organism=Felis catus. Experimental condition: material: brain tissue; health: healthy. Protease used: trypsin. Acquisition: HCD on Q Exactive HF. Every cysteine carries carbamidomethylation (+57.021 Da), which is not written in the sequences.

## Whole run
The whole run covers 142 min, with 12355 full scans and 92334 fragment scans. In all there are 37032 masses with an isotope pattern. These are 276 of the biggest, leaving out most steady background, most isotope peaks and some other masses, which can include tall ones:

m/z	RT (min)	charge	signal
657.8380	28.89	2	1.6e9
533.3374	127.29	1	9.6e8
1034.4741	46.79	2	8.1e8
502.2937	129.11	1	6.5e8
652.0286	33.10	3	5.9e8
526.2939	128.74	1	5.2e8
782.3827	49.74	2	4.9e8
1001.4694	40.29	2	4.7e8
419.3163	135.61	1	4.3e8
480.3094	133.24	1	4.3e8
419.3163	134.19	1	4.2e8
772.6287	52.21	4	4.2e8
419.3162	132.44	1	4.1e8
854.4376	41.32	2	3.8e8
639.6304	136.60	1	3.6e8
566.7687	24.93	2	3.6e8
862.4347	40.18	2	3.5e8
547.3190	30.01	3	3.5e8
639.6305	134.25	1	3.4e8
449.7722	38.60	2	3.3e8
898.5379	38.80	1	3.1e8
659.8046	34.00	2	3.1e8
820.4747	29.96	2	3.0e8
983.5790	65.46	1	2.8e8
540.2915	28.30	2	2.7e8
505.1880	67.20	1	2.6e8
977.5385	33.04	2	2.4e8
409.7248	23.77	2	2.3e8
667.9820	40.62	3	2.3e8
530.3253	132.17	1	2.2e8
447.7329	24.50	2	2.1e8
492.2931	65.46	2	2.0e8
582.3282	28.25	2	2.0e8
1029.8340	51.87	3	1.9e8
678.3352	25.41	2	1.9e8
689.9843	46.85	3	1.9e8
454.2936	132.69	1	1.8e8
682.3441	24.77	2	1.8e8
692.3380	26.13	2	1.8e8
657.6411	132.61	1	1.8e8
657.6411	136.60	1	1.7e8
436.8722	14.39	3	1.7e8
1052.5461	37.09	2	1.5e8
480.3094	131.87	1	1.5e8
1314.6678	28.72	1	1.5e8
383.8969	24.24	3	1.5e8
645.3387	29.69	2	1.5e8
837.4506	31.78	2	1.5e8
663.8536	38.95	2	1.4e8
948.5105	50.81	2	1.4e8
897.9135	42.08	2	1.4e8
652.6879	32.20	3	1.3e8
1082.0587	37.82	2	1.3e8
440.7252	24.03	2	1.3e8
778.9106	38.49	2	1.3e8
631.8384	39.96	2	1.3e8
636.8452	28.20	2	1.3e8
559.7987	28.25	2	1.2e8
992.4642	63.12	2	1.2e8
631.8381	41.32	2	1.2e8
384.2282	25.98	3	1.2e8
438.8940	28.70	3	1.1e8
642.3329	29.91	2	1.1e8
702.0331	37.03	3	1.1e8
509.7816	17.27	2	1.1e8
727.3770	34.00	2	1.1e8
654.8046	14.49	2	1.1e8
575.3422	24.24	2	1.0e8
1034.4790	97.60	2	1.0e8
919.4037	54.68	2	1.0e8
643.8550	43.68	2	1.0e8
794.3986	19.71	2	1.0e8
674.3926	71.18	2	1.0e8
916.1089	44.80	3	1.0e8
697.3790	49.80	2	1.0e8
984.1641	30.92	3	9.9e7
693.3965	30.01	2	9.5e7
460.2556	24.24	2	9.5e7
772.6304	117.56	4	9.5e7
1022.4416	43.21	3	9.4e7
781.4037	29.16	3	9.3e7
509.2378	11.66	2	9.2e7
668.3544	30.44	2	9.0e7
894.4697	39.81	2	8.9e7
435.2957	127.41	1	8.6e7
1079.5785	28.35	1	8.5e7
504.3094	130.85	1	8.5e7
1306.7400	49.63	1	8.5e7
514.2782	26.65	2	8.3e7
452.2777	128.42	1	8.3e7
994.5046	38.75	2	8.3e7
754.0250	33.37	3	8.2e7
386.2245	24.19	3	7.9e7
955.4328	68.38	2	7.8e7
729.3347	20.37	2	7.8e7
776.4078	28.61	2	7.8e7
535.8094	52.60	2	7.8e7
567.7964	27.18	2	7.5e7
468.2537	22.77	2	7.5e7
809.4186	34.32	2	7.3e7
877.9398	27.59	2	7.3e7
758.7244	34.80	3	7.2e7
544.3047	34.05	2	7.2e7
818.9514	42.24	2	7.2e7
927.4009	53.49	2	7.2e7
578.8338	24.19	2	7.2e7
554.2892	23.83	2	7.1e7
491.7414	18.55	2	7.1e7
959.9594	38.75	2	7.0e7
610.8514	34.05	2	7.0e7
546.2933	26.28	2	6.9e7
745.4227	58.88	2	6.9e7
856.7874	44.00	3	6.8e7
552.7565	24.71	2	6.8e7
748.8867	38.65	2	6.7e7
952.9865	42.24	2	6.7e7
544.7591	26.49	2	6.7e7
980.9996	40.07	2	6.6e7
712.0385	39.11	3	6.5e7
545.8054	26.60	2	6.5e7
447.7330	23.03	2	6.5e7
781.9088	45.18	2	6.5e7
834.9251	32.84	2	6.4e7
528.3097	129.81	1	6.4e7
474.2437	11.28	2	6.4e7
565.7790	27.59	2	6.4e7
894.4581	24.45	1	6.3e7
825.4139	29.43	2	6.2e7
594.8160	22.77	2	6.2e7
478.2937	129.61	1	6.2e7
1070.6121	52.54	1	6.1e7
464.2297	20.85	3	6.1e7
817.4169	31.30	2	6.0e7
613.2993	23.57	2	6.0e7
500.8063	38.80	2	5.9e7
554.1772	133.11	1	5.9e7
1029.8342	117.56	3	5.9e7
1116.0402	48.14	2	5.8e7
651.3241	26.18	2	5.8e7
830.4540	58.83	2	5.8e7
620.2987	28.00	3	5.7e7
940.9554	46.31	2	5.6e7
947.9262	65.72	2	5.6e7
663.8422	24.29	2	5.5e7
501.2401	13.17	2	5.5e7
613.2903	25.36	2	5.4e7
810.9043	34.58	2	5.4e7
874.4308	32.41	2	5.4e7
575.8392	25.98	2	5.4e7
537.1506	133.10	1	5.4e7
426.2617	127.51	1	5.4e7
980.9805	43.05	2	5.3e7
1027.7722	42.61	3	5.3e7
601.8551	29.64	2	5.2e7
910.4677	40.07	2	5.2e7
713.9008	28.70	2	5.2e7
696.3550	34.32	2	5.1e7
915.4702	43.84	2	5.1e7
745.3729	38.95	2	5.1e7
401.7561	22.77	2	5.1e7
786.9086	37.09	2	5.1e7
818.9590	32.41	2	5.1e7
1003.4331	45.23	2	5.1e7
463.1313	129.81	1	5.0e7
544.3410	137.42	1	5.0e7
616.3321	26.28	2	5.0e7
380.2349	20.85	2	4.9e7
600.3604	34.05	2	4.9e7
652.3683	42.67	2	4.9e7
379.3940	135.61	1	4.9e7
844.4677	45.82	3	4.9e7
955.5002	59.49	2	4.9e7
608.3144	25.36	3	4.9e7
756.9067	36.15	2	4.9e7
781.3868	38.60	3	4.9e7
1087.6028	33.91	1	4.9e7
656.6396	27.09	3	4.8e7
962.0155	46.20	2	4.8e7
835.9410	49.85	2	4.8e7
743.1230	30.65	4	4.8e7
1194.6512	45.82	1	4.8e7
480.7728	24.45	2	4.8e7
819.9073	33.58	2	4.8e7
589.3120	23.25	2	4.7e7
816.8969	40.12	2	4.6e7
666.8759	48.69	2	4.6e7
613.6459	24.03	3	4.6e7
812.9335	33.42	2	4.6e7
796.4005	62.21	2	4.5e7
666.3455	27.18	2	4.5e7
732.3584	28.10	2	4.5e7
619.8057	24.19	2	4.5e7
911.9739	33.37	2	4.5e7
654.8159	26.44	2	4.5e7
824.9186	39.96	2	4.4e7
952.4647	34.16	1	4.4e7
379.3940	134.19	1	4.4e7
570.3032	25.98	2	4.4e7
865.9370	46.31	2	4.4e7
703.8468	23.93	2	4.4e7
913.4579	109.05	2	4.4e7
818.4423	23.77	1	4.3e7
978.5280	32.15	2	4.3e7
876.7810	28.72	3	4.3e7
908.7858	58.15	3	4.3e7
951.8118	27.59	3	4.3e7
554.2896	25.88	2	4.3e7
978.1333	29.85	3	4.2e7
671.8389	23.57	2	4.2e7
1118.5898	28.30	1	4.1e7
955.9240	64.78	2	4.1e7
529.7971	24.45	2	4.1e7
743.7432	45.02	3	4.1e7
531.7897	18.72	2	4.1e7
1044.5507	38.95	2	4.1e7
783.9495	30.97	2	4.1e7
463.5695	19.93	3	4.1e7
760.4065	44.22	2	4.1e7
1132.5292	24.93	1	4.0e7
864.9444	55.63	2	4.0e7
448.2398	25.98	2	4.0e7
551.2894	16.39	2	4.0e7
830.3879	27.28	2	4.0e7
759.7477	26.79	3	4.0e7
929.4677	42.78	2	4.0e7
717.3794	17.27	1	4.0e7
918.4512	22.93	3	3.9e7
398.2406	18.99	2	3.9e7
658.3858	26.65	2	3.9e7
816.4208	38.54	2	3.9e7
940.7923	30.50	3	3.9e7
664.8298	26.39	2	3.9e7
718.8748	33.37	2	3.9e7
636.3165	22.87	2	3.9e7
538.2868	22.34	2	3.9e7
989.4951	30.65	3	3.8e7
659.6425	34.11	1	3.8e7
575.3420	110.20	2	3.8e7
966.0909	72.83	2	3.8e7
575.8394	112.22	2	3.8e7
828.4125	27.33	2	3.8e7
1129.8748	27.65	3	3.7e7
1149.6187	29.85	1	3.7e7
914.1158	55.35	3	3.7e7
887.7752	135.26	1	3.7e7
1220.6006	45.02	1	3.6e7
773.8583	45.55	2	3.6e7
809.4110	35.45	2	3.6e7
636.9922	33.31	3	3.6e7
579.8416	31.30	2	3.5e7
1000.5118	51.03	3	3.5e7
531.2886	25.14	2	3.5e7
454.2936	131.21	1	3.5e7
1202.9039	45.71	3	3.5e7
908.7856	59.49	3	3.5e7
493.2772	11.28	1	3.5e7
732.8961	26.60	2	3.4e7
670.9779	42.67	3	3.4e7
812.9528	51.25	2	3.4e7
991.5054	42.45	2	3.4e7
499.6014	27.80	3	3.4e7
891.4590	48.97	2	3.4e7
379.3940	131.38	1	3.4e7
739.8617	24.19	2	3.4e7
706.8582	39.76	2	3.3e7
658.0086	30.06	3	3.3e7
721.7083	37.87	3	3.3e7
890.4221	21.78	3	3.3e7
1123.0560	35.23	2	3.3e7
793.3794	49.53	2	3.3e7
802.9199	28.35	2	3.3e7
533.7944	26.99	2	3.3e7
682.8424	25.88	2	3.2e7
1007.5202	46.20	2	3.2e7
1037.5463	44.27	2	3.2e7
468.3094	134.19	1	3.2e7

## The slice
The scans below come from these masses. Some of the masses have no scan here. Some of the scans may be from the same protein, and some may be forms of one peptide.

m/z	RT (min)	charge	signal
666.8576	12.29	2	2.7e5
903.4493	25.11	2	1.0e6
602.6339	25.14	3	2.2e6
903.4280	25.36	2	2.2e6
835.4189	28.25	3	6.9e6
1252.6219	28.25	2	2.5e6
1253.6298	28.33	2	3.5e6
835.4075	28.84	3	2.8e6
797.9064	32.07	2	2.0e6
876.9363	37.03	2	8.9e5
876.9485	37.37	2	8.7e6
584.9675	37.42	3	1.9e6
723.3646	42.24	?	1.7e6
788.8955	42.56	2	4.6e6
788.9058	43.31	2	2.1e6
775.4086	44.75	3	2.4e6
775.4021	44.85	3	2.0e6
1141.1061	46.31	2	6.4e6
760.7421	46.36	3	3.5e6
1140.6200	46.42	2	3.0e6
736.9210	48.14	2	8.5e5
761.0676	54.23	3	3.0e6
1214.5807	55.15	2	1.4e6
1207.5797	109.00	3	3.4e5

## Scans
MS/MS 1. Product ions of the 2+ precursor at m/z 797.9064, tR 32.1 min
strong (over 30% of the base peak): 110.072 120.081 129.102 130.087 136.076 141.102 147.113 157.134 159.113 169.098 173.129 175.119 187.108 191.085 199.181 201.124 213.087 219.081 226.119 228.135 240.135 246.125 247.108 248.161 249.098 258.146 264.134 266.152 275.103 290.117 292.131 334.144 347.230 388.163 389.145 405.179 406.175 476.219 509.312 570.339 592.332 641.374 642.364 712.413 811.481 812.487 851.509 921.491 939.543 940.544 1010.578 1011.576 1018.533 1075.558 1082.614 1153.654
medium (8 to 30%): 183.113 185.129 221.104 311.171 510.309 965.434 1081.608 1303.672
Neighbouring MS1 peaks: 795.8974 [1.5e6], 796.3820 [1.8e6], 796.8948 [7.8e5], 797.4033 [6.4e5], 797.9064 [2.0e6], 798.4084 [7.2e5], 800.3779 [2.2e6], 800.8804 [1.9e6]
Putative IDs: {"QYNIGPSASQYPLR isolated at M+1": "85%"}
Source protein: Fibronectin (FN1, A0ABI7ZSN8)
Peak annotations:
- y1, 175.119
- y8, 921.491
- y9, 1018.533
- y10, 1075.558
- b2, 292.131
- b3, 406.175
- b2-NH3, 275.103
- b3-H2O, 388.163
- b3-NH3, 389.145
- a2, 264.134
- int. SQYP, 476.219
- immonium Y, 136.076

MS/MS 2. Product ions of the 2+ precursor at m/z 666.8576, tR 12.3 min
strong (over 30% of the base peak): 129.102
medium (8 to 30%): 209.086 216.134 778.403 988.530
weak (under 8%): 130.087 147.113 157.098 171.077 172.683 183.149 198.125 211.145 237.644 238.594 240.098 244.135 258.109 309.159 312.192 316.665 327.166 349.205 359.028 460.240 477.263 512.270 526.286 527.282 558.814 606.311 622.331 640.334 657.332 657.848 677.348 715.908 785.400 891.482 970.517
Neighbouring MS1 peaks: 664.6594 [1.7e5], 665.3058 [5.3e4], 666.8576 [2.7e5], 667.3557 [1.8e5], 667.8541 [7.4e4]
Putative IDs: {"ESKPLTAEQTTK": "99%"}
Source protein: Fibronectin (FN1, A0ABI7ZSN8)
Peak annotations:
- y1, 147.113
- y3, 349.205
- y4, 477.263
- y5, 606.311
- y6, 677.348
- y7, 778.403
- y8, 891.482
- y9, 988.530
- y10 2+, 558.814
- y1-H2O, 129.102
- y1-NH3, 130.087
- y4-NH3, 460.240
- y9-H2O, 970.517
- b3-H2O, 327.166
- prec-H2O 2+, 657.848
- int. PLT, 312.192
- int. PLTAE, 512.270

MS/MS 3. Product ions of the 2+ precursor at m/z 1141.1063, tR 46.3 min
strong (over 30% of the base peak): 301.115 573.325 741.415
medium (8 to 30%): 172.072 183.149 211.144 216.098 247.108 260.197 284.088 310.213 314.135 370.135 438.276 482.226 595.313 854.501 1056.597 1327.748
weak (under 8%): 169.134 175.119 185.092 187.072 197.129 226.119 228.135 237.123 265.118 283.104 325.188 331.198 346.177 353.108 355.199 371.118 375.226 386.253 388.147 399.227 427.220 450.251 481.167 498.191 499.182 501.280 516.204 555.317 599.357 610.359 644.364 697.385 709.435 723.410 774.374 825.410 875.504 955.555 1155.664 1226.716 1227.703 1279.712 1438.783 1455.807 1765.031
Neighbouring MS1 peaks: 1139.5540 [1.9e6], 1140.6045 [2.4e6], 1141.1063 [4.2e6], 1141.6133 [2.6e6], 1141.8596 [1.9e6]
Putative IDs: {"NGESQPLVQTAVTTIPAPTDLK isolated at M+1": "99%"}
Source protein: a variant or close relative of Fibronectin (FN1, A0ABI7ZSN8)
Peak annotations:
- y2, 260.197
- y3, 375.226
- y5, 573.325
- y6, 644.364
- y7, 741.415
- y8, 854.501
- y9, 955.555
- y10, 1056.597
- y11, 1155.664
- y13, 1327.748
- y14, 1455.807
- b2, 172.072
- b3, 301.115
- b4, 388.147
- b5, 516.204
- b8, 825.410
- y5-H2O, 555.317
- y7-H2O, 723.410
- y14-NH3, 1438.783
- b3-H2O, 283.104
- b3-NH3, 284.088
- b4-H2O, 370.135
- b4-NH3, 371.118
- b5-H2O, 498.191
- b5-NH3, 499.182
- int. PL-CO, 183.149
- int. GE, 187.072
- int. PL, 211.144
- int. SQ, 216.098
- int. QP, 226.119
- int. VQ, 228.135
- int. PLV, 310.213
- int. PTD, 314.135
- int. PTDL, 427.220
- int. PAPTD, 482.226
- int. PAPTDL, 595.313
- int. PLVQTA, 610.359

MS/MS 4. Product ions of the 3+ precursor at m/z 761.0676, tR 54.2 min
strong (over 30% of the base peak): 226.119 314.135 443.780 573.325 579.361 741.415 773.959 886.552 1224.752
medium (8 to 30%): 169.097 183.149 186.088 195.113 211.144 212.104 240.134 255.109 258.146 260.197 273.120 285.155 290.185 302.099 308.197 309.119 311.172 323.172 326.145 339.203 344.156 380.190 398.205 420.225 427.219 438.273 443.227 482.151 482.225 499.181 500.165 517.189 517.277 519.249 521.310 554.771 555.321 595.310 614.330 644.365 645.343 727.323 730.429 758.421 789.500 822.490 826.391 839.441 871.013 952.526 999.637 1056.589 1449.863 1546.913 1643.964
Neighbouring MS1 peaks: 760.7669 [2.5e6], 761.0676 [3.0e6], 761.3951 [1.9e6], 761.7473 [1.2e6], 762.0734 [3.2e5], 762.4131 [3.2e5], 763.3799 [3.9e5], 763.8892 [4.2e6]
Putative IDs: {"N(+0.98)GESQPLVQTAVTTIPAPTDLK": "85%"}
Source protein: a variant or close relative of Fibronectin (FN1, A0ABI7ZSN8)
Peak annotations:
- y2, 260.197
- y5, 573.325
- y6, 644.365
- y7, 741.415
- y10, 1056.589
- b3, 302.099
- b5, 517.189
- b7, 727.323
- b8, 826.391
- y5-H2O, 555.321
- b5-H2O, 499.181
- b5-NH3, 500.165
- int. PTD, 314.135
- int. QPL, 339.203
- int. PTDL, 427.219
- int. QPLV, 438.273
- int. PAPTD, 482.225
- int. PAPTDL, 595.310

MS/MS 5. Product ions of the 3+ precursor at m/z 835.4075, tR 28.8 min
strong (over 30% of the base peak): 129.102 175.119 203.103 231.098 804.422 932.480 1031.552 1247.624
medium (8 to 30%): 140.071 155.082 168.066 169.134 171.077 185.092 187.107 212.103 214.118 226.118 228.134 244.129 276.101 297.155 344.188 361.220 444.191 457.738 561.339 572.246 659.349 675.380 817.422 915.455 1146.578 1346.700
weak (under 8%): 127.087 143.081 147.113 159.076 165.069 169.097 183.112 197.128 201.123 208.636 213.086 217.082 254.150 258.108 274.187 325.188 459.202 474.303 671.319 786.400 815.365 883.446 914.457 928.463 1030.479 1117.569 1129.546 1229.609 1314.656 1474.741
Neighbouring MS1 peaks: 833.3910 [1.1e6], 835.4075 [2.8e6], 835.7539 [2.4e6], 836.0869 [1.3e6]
Putative IDs: {"TEIDKPAQM(+15.99)QVTDVQENSISVR": "99%"}
Source protein: Fibronectin (FN1, A0ABI7ZSN8)
Peak annotations:
- y1, 175.119
- y2, 274.187
- y3, 361.220
- y4, 474.303
- y5, 561.339
- y6, 675.380
- y7, 804.422
- y8, 932.480
- y9, 1031.552
- y10, 1146.578
- y11, 1247.624
- y12, 1346.700
- y13, 1474.741
- b2, 231.098
- b8, 883.446
- b9, 1030.479
- y8-NH3, 915.455
- y8-H2O 2+, 457.738
- y10-NH3, 1129.546
- y11-H2O, 1229.609
- b2-H2O, 213.086
- b12-NH3 2+, 671.319
- a2, 203.103
- int. PA, 169.097
- int. VT-H2O, 183.112
- int. SV, 187.107
- int. VT, 201.123
- int. TD, 217.082
- int. QV, 228.134
- int. DK, 244.129
- int. QE, 258.108
- int. QM(+15.99), 276.101
- int. PAQ, 297.155
- int. PAQM(+15.99), 444.191
- int. PAQM(+15.99)Q, 572.246

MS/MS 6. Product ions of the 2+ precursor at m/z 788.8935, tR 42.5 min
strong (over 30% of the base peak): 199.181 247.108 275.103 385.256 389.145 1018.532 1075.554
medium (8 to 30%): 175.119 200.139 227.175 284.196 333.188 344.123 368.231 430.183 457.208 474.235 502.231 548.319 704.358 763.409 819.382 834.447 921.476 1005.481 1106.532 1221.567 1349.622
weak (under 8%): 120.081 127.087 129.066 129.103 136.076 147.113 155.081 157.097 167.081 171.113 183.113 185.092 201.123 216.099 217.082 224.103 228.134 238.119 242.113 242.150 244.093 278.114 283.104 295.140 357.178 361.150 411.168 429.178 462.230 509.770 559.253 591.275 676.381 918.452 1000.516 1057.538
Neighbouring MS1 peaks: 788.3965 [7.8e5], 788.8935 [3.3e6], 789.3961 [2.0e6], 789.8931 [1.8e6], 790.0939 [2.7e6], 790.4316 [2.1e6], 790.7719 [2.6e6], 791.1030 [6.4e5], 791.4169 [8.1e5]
Putative IDs: {"(-17.03)-QYNIGPSASQYPLR": "99%"}
Source protein: Fibronectin (FN1, A0ABI7ZSN8)
Peak annotations:
- y1, 175.119
- y3, 385.256
- y4, 548.319
- y5, 676.381
- y6, 763.409
- y7, 834.447
- y8, 921.476
- y9, 1018.532
- y9 2+, 509.770
- y10, 1075.554
- b2, 275.103
- b3, 389.145
- b4, 502.231
- b5, 559.253
- y3-NH3, 368.231
- y9-H2O, 1000.516
- y10-H2O, 1057.538
- a2, 247.108
- a3, 361.150
- a4, 474.235
- int. GP-CO, 127.087
- int. GP, 155.081
- int. PS-CO, 157.097
- int. PS-H2O, 167.081
- int. IG, 171.113
- int. PS, 185.092
- int. NI-CO, 200.139
- int. SQ, 216.099
- int. GPS-H2O, 224.103
- int. NI, 228.134
- int. GPS, 242.113
- int. YN, 278.114
- immonium Y, 136.076
Probable second peptide in the scan: ILGADTSVDLEETGR (2+, m/z 788.39): b2 227.175, b3 284.196, y3 333.188, y4 462.230, y5 591.275, y6 704.358, y7 819.382, y8 918.452, y9 1005.481, y10 1106.532, y11 1221.567, y13 1349.622

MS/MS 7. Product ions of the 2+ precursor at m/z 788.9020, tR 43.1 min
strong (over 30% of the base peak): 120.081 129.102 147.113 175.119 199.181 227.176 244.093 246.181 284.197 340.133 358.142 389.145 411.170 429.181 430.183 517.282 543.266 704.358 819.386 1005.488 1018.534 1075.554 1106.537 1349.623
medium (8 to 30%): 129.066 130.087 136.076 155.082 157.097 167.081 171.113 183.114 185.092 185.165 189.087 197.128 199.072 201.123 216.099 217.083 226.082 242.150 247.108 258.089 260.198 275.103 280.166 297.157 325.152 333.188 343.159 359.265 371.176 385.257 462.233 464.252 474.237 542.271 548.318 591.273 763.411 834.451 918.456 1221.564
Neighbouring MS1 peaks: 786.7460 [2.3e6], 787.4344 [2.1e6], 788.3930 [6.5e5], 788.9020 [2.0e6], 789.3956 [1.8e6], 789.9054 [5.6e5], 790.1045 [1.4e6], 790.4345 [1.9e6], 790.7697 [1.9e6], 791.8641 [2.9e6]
Same precursor as scan 6. Shared peaks include scan 6's b3, y1, y3, y4, y6, y7, y9 and y10.
Putative IDs: {"(-17.03)-QYNIGPSASQYPLR": "98%"}
Source protein: Fibronectin (FN1, A0ABI7ZSN8)
Peak annotations:
- y1, 175.119
- y3, 385.257
- y4, 548.318
- y6, 763.411
- y7, 834.451
- y9, 1018.534
- y10, 1075.554
- b2, 275.103
- b3, 389.145
- a2, 247.108
- immonium Y, 136.076
Probable second peptide in the scan: ILGADTSVDLEETGR (2+, m/z 788.39): b2 227.176, b3 284.197, y3 333.188, y4 462.233, y5 591.273, y6 704.358, y7 819.386, y8 918.456, y9 1005.488, y10 1106.537, y11 1221.564, y13 1349.623

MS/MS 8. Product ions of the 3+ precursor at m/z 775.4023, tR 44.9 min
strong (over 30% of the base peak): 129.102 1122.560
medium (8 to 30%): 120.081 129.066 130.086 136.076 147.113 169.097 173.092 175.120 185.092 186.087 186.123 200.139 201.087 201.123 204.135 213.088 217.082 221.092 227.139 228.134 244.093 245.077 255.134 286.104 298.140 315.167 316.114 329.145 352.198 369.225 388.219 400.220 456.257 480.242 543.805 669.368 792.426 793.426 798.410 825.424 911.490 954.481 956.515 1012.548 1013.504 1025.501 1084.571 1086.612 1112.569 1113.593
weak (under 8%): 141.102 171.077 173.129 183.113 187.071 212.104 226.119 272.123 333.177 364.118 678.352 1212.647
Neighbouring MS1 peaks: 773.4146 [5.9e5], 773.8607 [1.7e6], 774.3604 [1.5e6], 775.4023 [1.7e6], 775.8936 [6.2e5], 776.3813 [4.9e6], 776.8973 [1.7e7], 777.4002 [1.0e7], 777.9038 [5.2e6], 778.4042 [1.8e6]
Putative IDs: {"DSLTSRPAQGVVTTLENVSPPR": "90%"}
Source protein: Fibronectin (FN1, A0ABI7ZSN8)
Peak annotations:
- y1, 175.120
- y3, 369.225
- y4, 456.257
- y6, 669.368
- y7, 798.410
- y8, 911.490
- y9, 1012.548
- y10, 1113.593
- y11, 1212.647
- b10, 1013.504
- b11, 1112.569
- y3-NH3, 352.198
- b3-H2O, 298.140
- a11, 1084.571

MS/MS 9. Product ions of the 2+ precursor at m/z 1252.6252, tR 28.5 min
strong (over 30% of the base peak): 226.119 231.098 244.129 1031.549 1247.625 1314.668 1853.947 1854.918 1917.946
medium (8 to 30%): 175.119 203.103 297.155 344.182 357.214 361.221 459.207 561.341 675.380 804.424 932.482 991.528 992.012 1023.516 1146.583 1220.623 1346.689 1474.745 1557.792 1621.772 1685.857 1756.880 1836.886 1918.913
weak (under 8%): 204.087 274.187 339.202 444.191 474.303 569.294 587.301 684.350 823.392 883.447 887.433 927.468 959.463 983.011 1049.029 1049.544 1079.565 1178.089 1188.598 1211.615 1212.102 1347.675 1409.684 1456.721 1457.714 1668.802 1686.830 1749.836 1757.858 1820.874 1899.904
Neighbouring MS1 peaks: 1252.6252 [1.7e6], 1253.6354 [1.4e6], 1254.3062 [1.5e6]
The same neutral mass as scan 5, at another charge and at about the same time. Recurring here: scan 5's y6, y7, y8, y9, y10, y11, y12 and y13.
Putative IDs: {"TEIDKPAQM(+15.99)QVTDVQENSISVR": "99%"}
Source protein: Fibronectin (FN1, A0ABI7ZSN8)
Peak annotations:
- y1, 175.119
- y2, 274.187
- y3, 361.221
- y4, 474.303
- y5, 561.341
- y6, 675.380
- y7, 804.424
- y8, 932.482
- y9, 1031.549
- y10, 1146.583
- y11, 1247.625
- y12, 1346.689
- y13, 1474.745
- y14, 1621.772
- y15, 1749.836
- y16, 1820.874
- y17, 1917.946
- y17 2+, 959.463
- y18 2+, 1023.516
- b2, 231.098
- b3, 344.182
- b4, 459.207
- b5, 587.301
- b6, 684.350
- b8, 883.447
- y13-H2O, 1456.721
- y13-NH3, 1457.714
- y14-CH4SO, 1557.792
- y16-CH4SO, 1756.880
- y17-H2O, 1899.904
- y17-CH4SO 2+, 927.468
- b5-H2O, 569.294
- b13-CH4SO, 1409.684
- a2, 203.103
- prec-CH4SO 2+, 1220.623
- int. DK, 244.129
- int. PAQ, 297.155
- int. IDK, 357.214
- int. PAQM(+15.99), 444.191

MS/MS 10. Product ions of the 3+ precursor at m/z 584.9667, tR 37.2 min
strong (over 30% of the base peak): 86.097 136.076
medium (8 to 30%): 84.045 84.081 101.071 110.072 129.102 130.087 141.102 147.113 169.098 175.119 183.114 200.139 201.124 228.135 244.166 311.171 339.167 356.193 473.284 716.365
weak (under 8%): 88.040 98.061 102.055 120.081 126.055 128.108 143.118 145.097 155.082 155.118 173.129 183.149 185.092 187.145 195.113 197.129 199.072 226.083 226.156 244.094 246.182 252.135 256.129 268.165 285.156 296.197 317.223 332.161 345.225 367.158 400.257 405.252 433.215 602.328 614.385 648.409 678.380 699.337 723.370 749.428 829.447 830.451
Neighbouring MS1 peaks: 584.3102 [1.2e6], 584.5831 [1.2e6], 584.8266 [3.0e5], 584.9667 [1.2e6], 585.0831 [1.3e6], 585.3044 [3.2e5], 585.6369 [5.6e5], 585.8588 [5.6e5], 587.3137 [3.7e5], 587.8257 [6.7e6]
Putative IDs: {"NLQPASEYTATLM(+15.99)AVK": "90%"}
Source protein: Fibronectin (FN1, A0ABI7ZSN8)
Peak annotations:
- y1, 147.113
- y2, 246.182
- y3, 317.223
- y7, 749.428
- b2, 228.135
- b3, 356.193
- y1-H2O, 129.102
- y1-NH3, 130.087
- y4-CH4SO, 400.257
- y6-CH4SO, 614.385
- b3-NH3, 339.167
- a2, 200.139
- int. PA-CO, 141.102
- int. PA, 169.098
- int. PAS, 256.129
- int. ATLM(+15.99), 433.215
- immonium E-H2O, 84.045
- immonium K-NH3, 84.081
- immonium L/I, 86.097
- immonium Q, 101.071
- immonium E, 102.055
- immonium Y, 136.076

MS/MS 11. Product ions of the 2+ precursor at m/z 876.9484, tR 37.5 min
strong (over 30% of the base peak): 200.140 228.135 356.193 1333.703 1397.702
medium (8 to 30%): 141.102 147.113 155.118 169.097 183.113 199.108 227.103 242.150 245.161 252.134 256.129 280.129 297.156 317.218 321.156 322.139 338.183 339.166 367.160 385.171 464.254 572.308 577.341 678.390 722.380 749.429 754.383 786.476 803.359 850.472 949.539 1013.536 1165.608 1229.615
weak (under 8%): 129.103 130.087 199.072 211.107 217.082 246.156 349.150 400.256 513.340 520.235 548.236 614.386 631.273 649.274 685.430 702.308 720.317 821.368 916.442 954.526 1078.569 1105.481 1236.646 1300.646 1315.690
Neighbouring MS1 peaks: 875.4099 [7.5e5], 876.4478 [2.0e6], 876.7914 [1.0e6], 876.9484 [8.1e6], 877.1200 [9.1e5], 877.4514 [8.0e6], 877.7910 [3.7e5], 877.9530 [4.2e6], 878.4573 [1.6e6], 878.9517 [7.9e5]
The same neutral mass as scan 10, in a different charge state and at about the same time. The peaks in common include scan 10's b2, b3, y1, y3 and y7.
Putative IDs: {"NLQPASEYTATLM(+15.99)AVK": "99%"}
Source protein: Fibronectin (FN1, A0ABI7ZSN8)
Peak annotations:
- y1, 147.113
- y3, 317.218
- y4, 464.254
- y5, 577.341
- y6, 678.390
- y7, 749.429
- y8, 850.472
- y9, 1013.536
- y11, 1229.615
- y12, 1300.646
- y13, 1397.702
- b2, 228.135
- b3, 356.193
- y1-H2O, 129.103
- y1-NH3, 130.087
- y4-CH4SO, 400.256
- y5-CH4SO, 513.340
- y6-CH4SO, 614.386
- y7-CH4SO, 685.430
- y8-CH4SO, 786.476
- y9-CH4SO, 949.539
- y11-CH4SO, 1165.608
- y12-CH4SO, 1236.646
- y13-CH4SO, 1333.703
- y14-H2O 2+, 754.383
- b2-NH3, 211.107
- b3-H2O, 338.183
- b3-NH3, 339.166
- a2, 200.140
- int. PA-CO, 141.102
- int. PA, 169.097
- int. SE-H2O, 199.072
- int. SE, 217.082
- int. LQ, 242.150
- int. PAS, 256.129
- int. QPA, 297.156
- int. PASE, 385.171
- int. PASEY, 548.236

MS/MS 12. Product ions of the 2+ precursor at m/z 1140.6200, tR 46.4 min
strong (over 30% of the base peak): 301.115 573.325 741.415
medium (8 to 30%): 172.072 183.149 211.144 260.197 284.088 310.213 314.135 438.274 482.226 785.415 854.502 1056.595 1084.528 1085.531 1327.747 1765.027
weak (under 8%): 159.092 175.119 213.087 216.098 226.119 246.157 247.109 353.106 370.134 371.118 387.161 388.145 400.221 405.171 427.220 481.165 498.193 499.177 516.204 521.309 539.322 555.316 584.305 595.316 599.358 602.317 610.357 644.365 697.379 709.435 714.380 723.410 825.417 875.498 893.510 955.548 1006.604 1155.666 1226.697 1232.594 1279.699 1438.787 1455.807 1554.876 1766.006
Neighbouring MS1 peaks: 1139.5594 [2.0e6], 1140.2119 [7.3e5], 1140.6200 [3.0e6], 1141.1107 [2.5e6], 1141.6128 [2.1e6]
Against scan 4, the neutral mass is about 0.96 Da lighter. The peaks in common include scan 4's y2, y5, y6, y7 and y10. Shifted by that mass: that scan's b8 to 825.417.
Putative IDs: {"NGESQPLVQTAVTTIPAPTDLK": "99%"}
Source protein: a variant or close relative of Fibronectin (FN1, A0ABI7ZSN8)
Peak annotations:
- y2, 260.197
- y5, 573.325
- y6, 644.365
- y7, 741.415
- y8, 854.502
- y9, 955.548
- y10, 1056.595
- y11, 1155.666
- y12, 1226.697
- y13, 1327.747
- y14, 1455.807
- y15, 1554.876
- y17, 1765.027
- b2, 172.072
- b3, 301.115
- b4, 388.145
- b5, 516.204
- b8, 825.417
- y5-H2O, 555.316
- y7-H2O, 723.410
- y14-NH3, 1438.787
- b3-NH3, 284.088
- b4-H2O, 370.134
- b4-NH3, 371.118
- b5-H2O, 498.193
- b5-NH3, 499.177
- int. PL-CO, 183.149
- int. PL, 211.144
- int. SQ, 216.098
- int. QP, 226.119
- int. PLV, 310.213
- int. PTD, 314.135
- int. VQTA, 400.221
- int. PTDL, 427.220
- int. QPLV, 438.274
- int. PAPTD, 482.226
- int. PLVQT, 539.322
- int. PLVQTA, 610.357

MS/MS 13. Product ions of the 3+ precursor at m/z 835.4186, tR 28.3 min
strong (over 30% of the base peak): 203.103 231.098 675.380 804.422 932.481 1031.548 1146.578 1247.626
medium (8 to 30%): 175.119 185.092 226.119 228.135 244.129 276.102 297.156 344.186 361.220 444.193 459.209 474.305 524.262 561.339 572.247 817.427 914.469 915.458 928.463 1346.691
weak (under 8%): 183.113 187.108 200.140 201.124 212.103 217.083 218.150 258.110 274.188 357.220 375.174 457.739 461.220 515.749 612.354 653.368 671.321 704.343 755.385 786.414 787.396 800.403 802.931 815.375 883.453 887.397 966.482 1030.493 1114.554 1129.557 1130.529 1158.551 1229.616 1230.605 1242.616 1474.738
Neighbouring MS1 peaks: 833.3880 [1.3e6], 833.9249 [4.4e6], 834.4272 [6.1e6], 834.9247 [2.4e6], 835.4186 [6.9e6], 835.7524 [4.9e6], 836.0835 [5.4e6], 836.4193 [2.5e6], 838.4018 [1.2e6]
Same neutral mass as scan 9, in a different charge state and at about the same time. Shared peaks include scan 9's y5, y6, y7, y8, y9, y10, y11 and y12.
Putative IDs: {"TEIDKPAQM(+15.99)QVTDVQENSISVR": "99%"}
Source protein: Fibronectin (FN1, A0ABI7ZSN8)
Peak annotations:
- y1, 175.119
- y2, 274.188
- y3, 361.220
- y4, 474.305
- y5, 561.339
- y6, 675.380
- y7, 804.422
- y8, 932.481
- y9, 1031.548
- y10, 1146.578
- y11, 1247.626
- y12, 1346.691
- b2, 231.098
- b3, 344.186
- b4, 459.209
- b8, 883.453
- b9, 1030.493
- b9 2+, 515.749
- b10, 1158.551
- y7-H2O, 786.414
- y7-NH3, 787.396
- y8-H2O, 914.469
- y8-NH3, 915.458
- y8-H2O 2+, 457.739
- y10-NH3, 1129.557
- y11-H2O, 1229.616
- y11-NH3, 1230.605
- b12-NH3 2+, 671.321
- a2, 203.103
- int. VT-H2O, 183.113
- int. SV, 187.108
- int. QV-CO, 200.140
- int. VT, 201.124
- int. TD, 217.083
- int. QV, 228.135
- int. DK, 244.129
- int. QE, 258.110
- int. QM(+15.99), 276.102
- int. PAQ, 297.156
- int. PAQM(+15.99), 444.193
- int. PAQM(+15.99)Q, 572.247

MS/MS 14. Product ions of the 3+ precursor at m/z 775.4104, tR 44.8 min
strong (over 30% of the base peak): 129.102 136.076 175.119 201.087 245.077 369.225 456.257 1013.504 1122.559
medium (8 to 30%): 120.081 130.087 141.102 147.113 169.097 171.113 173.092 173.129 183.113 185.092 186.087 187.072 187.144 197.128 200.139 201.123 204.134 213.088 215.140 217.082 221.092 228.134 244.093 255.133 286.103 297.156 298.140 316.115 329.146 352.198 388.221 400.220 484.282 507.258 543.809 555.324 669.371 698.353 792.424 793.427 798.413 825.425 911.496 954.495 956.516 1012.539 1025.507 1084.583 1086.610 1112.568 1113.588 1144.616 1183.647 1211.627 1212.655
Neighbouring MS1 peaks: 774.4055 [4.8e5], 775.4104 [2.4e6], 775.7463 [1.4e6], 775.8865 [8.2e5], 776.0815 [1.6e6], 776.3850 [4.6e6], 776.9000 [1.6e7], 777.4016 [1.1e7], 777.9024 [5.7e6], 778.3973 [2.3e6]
Same precursor as scan 8 and at about the same time. The peaks in common include scan 8's y3, y4, y6, y7, y8, y9, y10 and y11.
Putative IDs: {"DSLTSRPAQGVVTTLENVSPPR": "99%"}
Source protein: Fibronectin (FN1, A0ABI7ZSN8)
Peak annotations:
- y1, 175.119
- y3, 369.225
- y4, 456.257
- y5, 555.324
- y6, 669.371
- y7, 798.413
- y8, 911.496
- y9, 1012.539
- y10, 1113.588
- y11, 1212.655
- b10, 1013.504
- b10 2+, 507.258
- b11, 1112.568
- b12, 1211.627
- y3-NH3, 352.198
- b3-H2O, 298.140
- a12, 1183.647
- int. PAQ, 297.156

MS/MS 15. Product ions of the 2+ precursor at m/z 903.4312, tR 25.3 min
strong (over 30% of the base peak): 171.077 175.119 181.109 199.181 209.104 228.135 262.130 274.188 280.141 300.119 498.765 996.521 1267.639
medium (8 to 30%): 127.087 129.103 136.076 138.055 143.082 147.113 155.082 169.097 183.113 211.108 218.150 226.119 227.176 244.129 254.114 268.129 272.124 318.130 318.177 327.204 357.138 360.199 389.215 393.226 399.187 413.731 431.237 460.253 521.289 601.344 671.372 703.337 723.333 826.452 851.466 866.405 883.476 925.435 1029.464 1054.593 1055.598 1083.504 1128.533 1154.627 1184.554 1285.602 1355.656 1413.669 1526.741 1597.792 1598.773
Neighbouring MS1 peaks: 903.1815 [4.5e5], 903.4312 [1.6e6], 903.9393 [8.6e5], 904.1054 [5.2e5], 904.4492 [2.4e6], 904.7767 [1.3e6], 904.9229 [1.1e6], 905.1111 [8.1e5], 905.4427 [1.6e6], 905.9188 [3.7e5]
Putative IDs: {"HAALQTTSAGSGSFTDVR": "99%"}
Source protein: Fibronectin (FN1, A0ABI7ZSN8)
Peak annotations:
- y1, 175.119
- y2, 274.188
- y3, 389.215
- y9, 925.435
- y11, 1083.504
- y12, 1184.554
- y13, 1285.602
- y14, 1413.669
- y15, 1526.741
- y16, 1597.792
- b2, 209.104
- b3, 280.141
- b4, 393.226
- b5, 521.289
- b3-H2O, 262.130
- a2, 181.109

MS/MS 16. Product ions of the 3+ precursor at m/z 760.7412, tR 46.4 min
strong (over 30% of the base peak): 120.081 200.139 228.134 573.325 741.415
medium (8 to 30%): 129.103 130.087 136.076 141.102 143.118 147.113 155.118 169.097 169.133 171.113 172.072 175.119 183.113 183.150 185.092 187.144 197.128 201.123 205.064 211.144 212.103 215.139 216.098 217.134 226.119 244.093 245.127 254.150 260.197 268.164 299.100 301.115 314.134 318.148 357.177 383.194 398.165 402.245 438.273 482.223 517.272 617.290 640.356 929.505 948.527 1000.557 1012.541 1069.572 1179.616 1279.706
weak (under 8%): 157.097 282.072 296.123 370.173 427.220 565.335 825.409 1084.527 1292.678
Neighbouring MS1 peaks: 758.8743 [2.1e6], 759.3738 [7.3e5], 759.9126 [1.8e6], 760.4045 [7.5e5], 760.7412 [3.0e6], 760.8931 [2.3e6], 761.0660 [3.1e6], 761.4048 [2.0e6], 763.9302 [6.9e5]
Same neutral mass as scan 12, at another charge and at about the same time. The peaks in common include that scan's b2, b3, b8, y2, y5 and y7.
Putative IDs: {"NGESQPLVQTAVTTIPAPTDLK": "90%"}
Source protein: a variant or close relative of Fibronectin (FN1, A0ABI7ZSN8)
Peak annotations:
- y1, 147.113
- y2, 260.197
- y5, 573.325
- y7, 741.415
- b2, 172.072
- b3, 301.115
- b8, 825.409
- y1-H2O, 129.103
- y1-NH3, 130.087

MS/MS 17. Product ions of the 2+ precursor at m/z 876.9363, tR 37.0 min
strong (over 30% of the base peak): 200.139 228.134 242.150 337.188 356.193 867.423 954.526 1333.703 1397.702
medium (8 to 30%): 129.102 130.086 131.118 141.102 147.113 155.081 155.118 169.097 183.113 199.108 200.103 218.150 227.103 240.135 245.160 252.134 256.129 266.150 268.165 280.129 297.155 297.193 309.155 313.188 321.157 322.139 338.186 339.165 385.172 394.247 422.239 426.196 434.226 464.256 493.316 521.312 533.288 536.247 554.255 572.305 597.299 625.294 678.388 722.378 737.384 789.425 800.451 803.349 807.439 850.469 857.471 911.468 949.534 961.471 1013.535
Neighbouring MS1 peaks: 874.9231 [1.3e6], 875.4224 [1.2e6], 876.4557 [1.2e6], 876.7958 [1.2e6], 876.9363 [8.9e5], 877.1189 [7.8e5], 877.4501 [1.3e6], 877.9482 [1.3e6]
Same neutral mass as scan 10, at another charge and at about the same time. Recurring here: that scan's b2, b3 and y1.
Putative IDs: {"NLQPASEYTATLM(+15.99)AVK": "90%"}
Source protein: Fibronectin (FN1, A0ABI7ZSN8)
Peak annotations:
- y1, 147.113
- y4, 464.256
- y6, 678.388
- y8, 850.469
- y9, 1013.535
- y13, 1397.702
- b2, 228.134
- b3, 356.193
- y1-H2O, 129.102
- y1-NH3, 130.086
- y9-CH4SO, 949.534
- y13-CH4SO, 1333.703
- b3-H2O, 338.186
- b3-NH3, 339.165
- a2, 200.139
- int. PAS, 256.129
- int. QPA, 297.155
- int. PASE, 385.172

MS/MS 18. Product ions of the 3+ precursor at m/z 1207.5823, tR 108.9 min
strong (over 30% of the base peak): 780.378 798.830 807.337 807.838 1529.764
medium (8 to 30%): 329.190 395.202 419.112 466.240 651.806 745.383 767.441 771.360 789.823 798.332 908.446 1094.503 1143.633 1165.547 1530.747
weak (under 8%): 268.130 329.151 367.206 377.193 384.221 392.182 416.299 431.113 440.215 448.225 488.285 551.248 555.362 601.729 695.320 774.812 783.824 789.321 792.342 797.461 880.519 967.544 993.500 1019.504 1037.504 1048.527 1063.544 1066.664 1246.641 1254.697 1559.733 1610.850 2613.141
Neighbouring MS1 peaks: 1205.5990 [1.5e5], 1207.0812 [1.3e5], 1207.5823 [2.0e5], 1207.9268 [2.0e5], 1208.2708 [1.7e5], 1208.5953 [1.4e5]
Putative IDs: {"VEYELSEEGDEPQYLDLPSTATSVSIPDLLPGR isolated at M+1": "70%", "VEYELSEEGDEPQ(+0.98)YLDLPSTATSVSIPDLLPGR": "20%"}
A deamidated peptide is hard to tell from a heavier isotope of the unmodified one.
Source protein: Fibronectin (FN1, A0ABI7ZSN8)
Peak annotations (top candidate):
- y3, 329.190
- y5, 555.362
- y7, 767.441
- y7 2+, 384.221
- y8, 880.519
- y9, 967.544
- y12, 1254.697
- y16, 1610.850
- b3, 392.182

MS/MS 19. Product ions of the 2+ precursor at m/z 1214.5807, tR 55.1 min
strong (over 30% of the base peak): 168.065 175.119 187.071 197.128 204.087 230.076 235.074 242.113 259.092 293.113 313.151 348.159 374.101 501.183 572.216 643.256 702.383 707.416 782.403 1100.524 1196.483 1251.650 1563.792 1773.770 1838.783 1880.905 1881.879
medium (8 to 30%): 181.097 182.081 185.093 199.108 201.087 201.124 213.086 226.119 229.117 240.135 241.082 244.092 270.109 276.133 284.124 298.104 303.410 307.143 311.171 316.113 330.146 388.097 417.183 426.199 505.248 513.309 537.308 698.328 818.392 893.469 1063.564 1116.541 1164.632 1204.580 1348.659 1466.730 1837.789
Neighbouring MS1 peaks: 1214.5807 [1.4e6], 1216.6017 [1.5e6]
Putative IDs: {"M(+15.99)SISLPSYESLTGLDESSPTAAR": "75%"}
Source protein: Transmembrane protein 51 (TMEM51, A0ABI8AN69), if the peptide is right
Peak annotations:
- y1, 175.119
- y8, 818.392
- y12, 1204.580
- y18, 1880.905
- b2, 235.074
- b3, 348.159
- b3-H2O, 330.146
- b4-H2O, 417.183

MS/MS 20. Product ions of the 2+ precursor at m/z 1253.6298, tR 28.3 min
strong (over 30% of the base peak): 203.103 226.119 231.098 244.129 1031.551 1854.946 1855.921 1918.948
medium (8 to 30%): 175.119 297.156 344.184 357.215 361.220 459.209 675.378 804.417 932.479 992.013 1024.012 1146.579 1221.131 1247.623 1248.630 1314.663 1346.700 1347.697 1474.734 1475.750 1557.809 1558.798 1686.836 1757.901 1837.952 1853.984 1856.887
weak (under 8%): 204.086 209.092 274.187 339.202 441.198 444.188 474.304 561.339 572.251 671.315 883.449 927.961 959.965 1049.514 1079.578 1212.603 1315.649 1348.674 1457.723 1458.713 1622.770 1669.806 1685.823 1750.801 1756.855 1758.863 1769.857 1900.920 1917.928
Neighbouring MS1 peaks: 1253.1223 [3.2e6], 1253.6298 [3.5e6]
Putative IDs: {"TEIDKPAQM(+15.99)Q(+0.98)VTDVQENSISVR isolated at M+1": "90%"}
Source protein: Fibronectin (FN1, A0ABI7ZSN8)
Peak annotations:
- y1, 175.119
- y2, 274.187
- y3, 361.220
- y4, 474.304
- y5, 561.339
- y6, 675.378
- y7, 804.417
- y8, 932.479
- y9, 1031.551
- y10, 1146.579
- y11, 1247.623
- y12, 1346.700
- y13, 1475.750
- y14, 1622.770
- y17 2+, 959.965
- y18 2+, 1024.012
- b2, 231.098
- b3, 344.184
- b4, 459.209
- b8, 883.449
- y13-H2O, 1457.723
- y13-NH3, 1458.713
- y15-CH4SO, 1686.836
- y17-H2O, 1900.920
- y17-CH4SO 2+, 927.961
- y18-CH4SO 2+, 992.013
- b4-H2O, 441.198
- b12-H2O 2+, 671.315
- a2, 203.103
- int. DK, 244.129
- int. PAQ, 297.156
- int. IDK, 357.215
- int. PAQM(+15.99), 444.188
- y11 M+1, 1248.630
- y12 M+1, 1347.697

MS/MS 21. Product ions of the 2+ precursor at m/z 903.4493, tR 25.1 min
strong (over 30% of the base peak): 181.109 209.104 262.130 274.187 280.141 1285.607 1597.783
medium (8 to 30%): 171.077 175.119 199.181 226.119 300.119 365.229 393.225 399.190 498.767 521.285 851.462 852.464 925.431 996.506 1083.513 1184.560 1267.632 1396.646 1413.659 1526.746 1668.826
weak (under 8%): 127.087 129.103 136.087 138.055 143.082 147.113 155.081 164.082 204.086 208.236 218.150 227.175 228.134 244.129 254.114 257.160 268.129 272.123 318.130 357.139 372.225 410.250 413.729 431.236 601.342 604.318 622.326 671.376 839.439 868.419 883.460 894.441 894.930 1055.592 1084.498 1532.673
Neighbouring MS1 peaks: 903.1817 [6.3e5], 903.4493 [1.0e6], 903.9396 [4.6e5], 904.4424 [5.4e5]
Same precursor as scan 15 and at about the same time. Shared peaks include scan 15's y2, y9, y11, y12, y13, y14, y15 and y16.
Putative IDs: {"HAALQTTSAGSGSFTDVR": "99%"}
Source protein: Fibronectin (FN1, A0ABI7ZSN8)
Peak annotations:
- y1, 175.119
- y2, 274.187
- y8, 868.419
- y9, 925.431
- y11, 1083.513
- y12, 1184.560
- y13, 1285.607
- y14, 1413.659
- y15, 1526.746
- y16, 1597.783
- y17, 1668.826
- b2, 209.104
- b3, 280.141
- b4, 393.225
- b5, 521.285
- b6, 622.326
- y2-NH3, 257.160
- y14-NH3, 1396.646
- b3-H2O, 262.130
- b6-H2O, 604.318
- a2, 181.109
- a4, 365.229
- prec-H2O 2+, 894.441
- prec-NH3 2+, 894.930
- int. AA, 143.082

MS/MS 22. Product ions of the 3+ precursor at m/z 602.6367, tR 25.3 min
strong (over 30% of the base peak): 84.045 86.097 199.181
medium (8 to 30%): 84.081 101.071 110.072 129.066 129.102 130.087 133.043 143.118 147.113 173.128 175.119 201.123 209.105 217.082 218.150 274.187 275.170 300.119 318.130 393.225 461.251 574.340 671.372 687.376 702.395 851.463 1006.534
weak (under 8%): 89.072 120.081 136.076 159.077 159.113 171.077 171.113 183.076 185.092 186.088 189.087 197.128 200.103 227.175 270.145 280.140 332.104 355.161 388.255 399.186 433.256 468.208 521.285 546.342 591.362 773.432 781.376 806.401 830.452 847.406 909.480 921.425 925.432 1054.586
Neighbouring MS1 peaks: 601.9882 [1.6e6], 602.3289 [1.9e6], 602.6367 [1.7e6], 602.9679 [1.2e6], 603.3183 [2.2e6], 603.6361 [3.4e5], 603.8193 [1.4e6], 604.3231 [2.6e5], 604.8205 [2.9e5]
Same neutral mass as scan 21, at another charge and at about the same time. Shared peaks include scan 21's b2, b3, b4, b5, y1, y2 and y9.
Putative IDs: {"HAALQTTSAGSGSFTDVR": "90%"}
Source protein: Fibronectin (FN1, A0ABI7ZSN8)
Peak annotations:
- y1, 175.119
- y2, 274.187
- y7, 781.376
- y9, 925.432
- b2, 209.105
- b3, 280.140
- b4, 393.225
- b5, 521.285
- immonium Q-NH3, 84.045
- immonium L/I, 86.097
- immonium Q, 101.071
- immonium H, 110.072
- immonium F, 120.081

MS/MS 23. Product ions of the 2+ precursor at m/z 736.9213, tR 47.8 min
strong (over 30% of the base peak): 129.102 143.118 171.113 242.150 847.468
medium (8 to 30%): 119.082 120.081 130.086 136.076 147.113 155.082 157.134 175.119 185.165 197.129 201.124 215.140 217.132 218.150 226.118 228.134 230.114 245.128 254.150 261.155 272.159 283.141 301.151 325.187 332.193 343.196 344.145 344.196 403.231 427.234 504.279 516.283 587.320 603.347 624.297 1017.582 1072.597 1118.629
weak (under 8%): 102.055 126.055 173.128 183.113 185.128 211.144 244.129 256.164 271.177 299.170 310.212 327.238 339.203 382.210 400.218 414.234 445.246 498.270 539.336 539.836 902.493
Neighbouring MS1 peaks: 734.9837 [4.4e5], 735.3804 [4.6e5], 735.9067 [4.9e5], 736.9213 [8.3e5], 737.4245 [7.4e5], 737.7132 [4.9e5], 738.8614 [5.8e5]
Putative IDs: {"VAALTGLPFVTAANK": "99%"}
Source protein: Fumarate hydratase, mitochondrial (FH, A0ABI7WHS5)
Peak annotations:
- y1, 147.113
- y2, 261.155
- y3, 332.193
- y4, 403.231
- y5, 504.279
- y6, 603.347
- y8, 847.468
- y10, 1017.582
- y11, 1118.629
- b2, 171.113
- b3, 242.150
- y1-H2O, 129.102
- y1-NH3, 130.086
- y2-NH3, 244.129
- a2, 143.118
- int. AL-CO, 157.134
- int. VT-CO, 173.128
- int. VT-H2O, 183.113
- int. AL, 185.128
- int. LT-H2O, 197.129
- int. VT, 201.124
- int. LP, 211.144
- int. LT, 215.140
- int. PF-CO, 217.132
- int. PF, 245.128
- int. LTG-H2O, 254.150
- int. AAL, 256.164
- int. LTG, 272.159
- int. ALTG, 343.196
- int. PFV, 344.196
- int. PFVT, 445.246
- int. PFVTA, 516.283
- int. PFVTAA, 587.320
- immonium F, 120.081

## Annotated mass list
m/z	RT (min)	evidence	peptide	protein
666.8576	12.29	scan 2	ESKPLTAEQTTK	FN1
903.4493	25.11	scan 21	HAALQTTSAGSGSFTDVR	FN1
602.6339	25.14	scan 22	HAALQTTSAGSGSFTDVR	FN1
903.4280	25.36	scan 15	HAALQTTSAGSGSFTDVR	FN1
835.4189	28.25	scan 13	TEIDKPAQM(+15.99)QVTDVQENSISVR	FN1
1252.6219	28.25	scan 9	TEIDKPAQM(+15.99)QVTDVQENSISVR	FN1
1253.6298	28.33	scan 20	TEIDKPAQM(+15.99)Q(+0.98)VTDVQENSISVR isolated at M+1	FN1
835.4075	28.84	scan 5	TEIDKPAQM(+15.99)QVTDVQENSISVR	FN1
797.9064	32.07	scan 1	QYNIGPSASQYPLR isolated at M+1	FN1
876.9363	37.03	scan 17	NLQPASEYTATLM(+15.99)AVK	FN1
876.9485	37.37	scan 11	NLQPASEYTATLM(+15.99)AVK	FN1
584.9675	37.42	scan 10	NLQPASEYTATLM(+15.99)AVK	FN1
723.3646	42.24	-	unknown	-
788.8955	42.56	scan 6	(-17.03)-QYNIGPSASQYPLR	FN1
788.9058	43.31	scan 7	(-17.03)-QYNIGPSASQYPLR	FN1
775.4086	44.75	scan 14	DSLTSRPAQGVVTTLENVSPPR	FN1
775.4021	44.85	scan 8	DSLTSRPAQGVVTTLENVSPPR	FN1
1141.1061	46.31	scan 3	NGESQPLVQTAVTTIPAPTDLK isolated at M+1	a variant or close relative of FN1
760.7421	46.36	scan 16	NGESQPLVQTAVTTIPAPTDLK	a variant or close relative of FN1
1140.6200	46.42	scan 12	NGESQPLVQTAVTTIPAPTDLK	a variant or close relative of FN1
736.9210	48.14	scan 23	VAALTGLPFVTAANK	Fumarate hydratase, mitochondrial (A0ABI7WHS5)
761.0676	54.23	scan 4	N(+0.98)GESQPLVQTAVTTIPAPTDLK	a variant or close relative of FN1
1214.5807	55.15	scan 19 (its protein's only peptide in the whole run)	M(+15.99)SISLPSYESLTGLDESSPTAAR (uncertain)	TMEM51, if the peptide is right (rests on one peptide)
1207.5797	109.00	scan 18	VEYELSEEGDEPQYLDLPSTATSVSIPDLLPGR isolated at M+1 (uncertain)	FN1

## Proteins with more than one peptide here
- Scans 1, 2, 3, 4, 5, 6, 7, 8, 9, 10, 11, 12, 13, 14, 15, 16, 17, 18, 20, 21 and 22: 8 peptides of Fibronectin (FN1, A0ABI7ZSN8) or of its close relatives.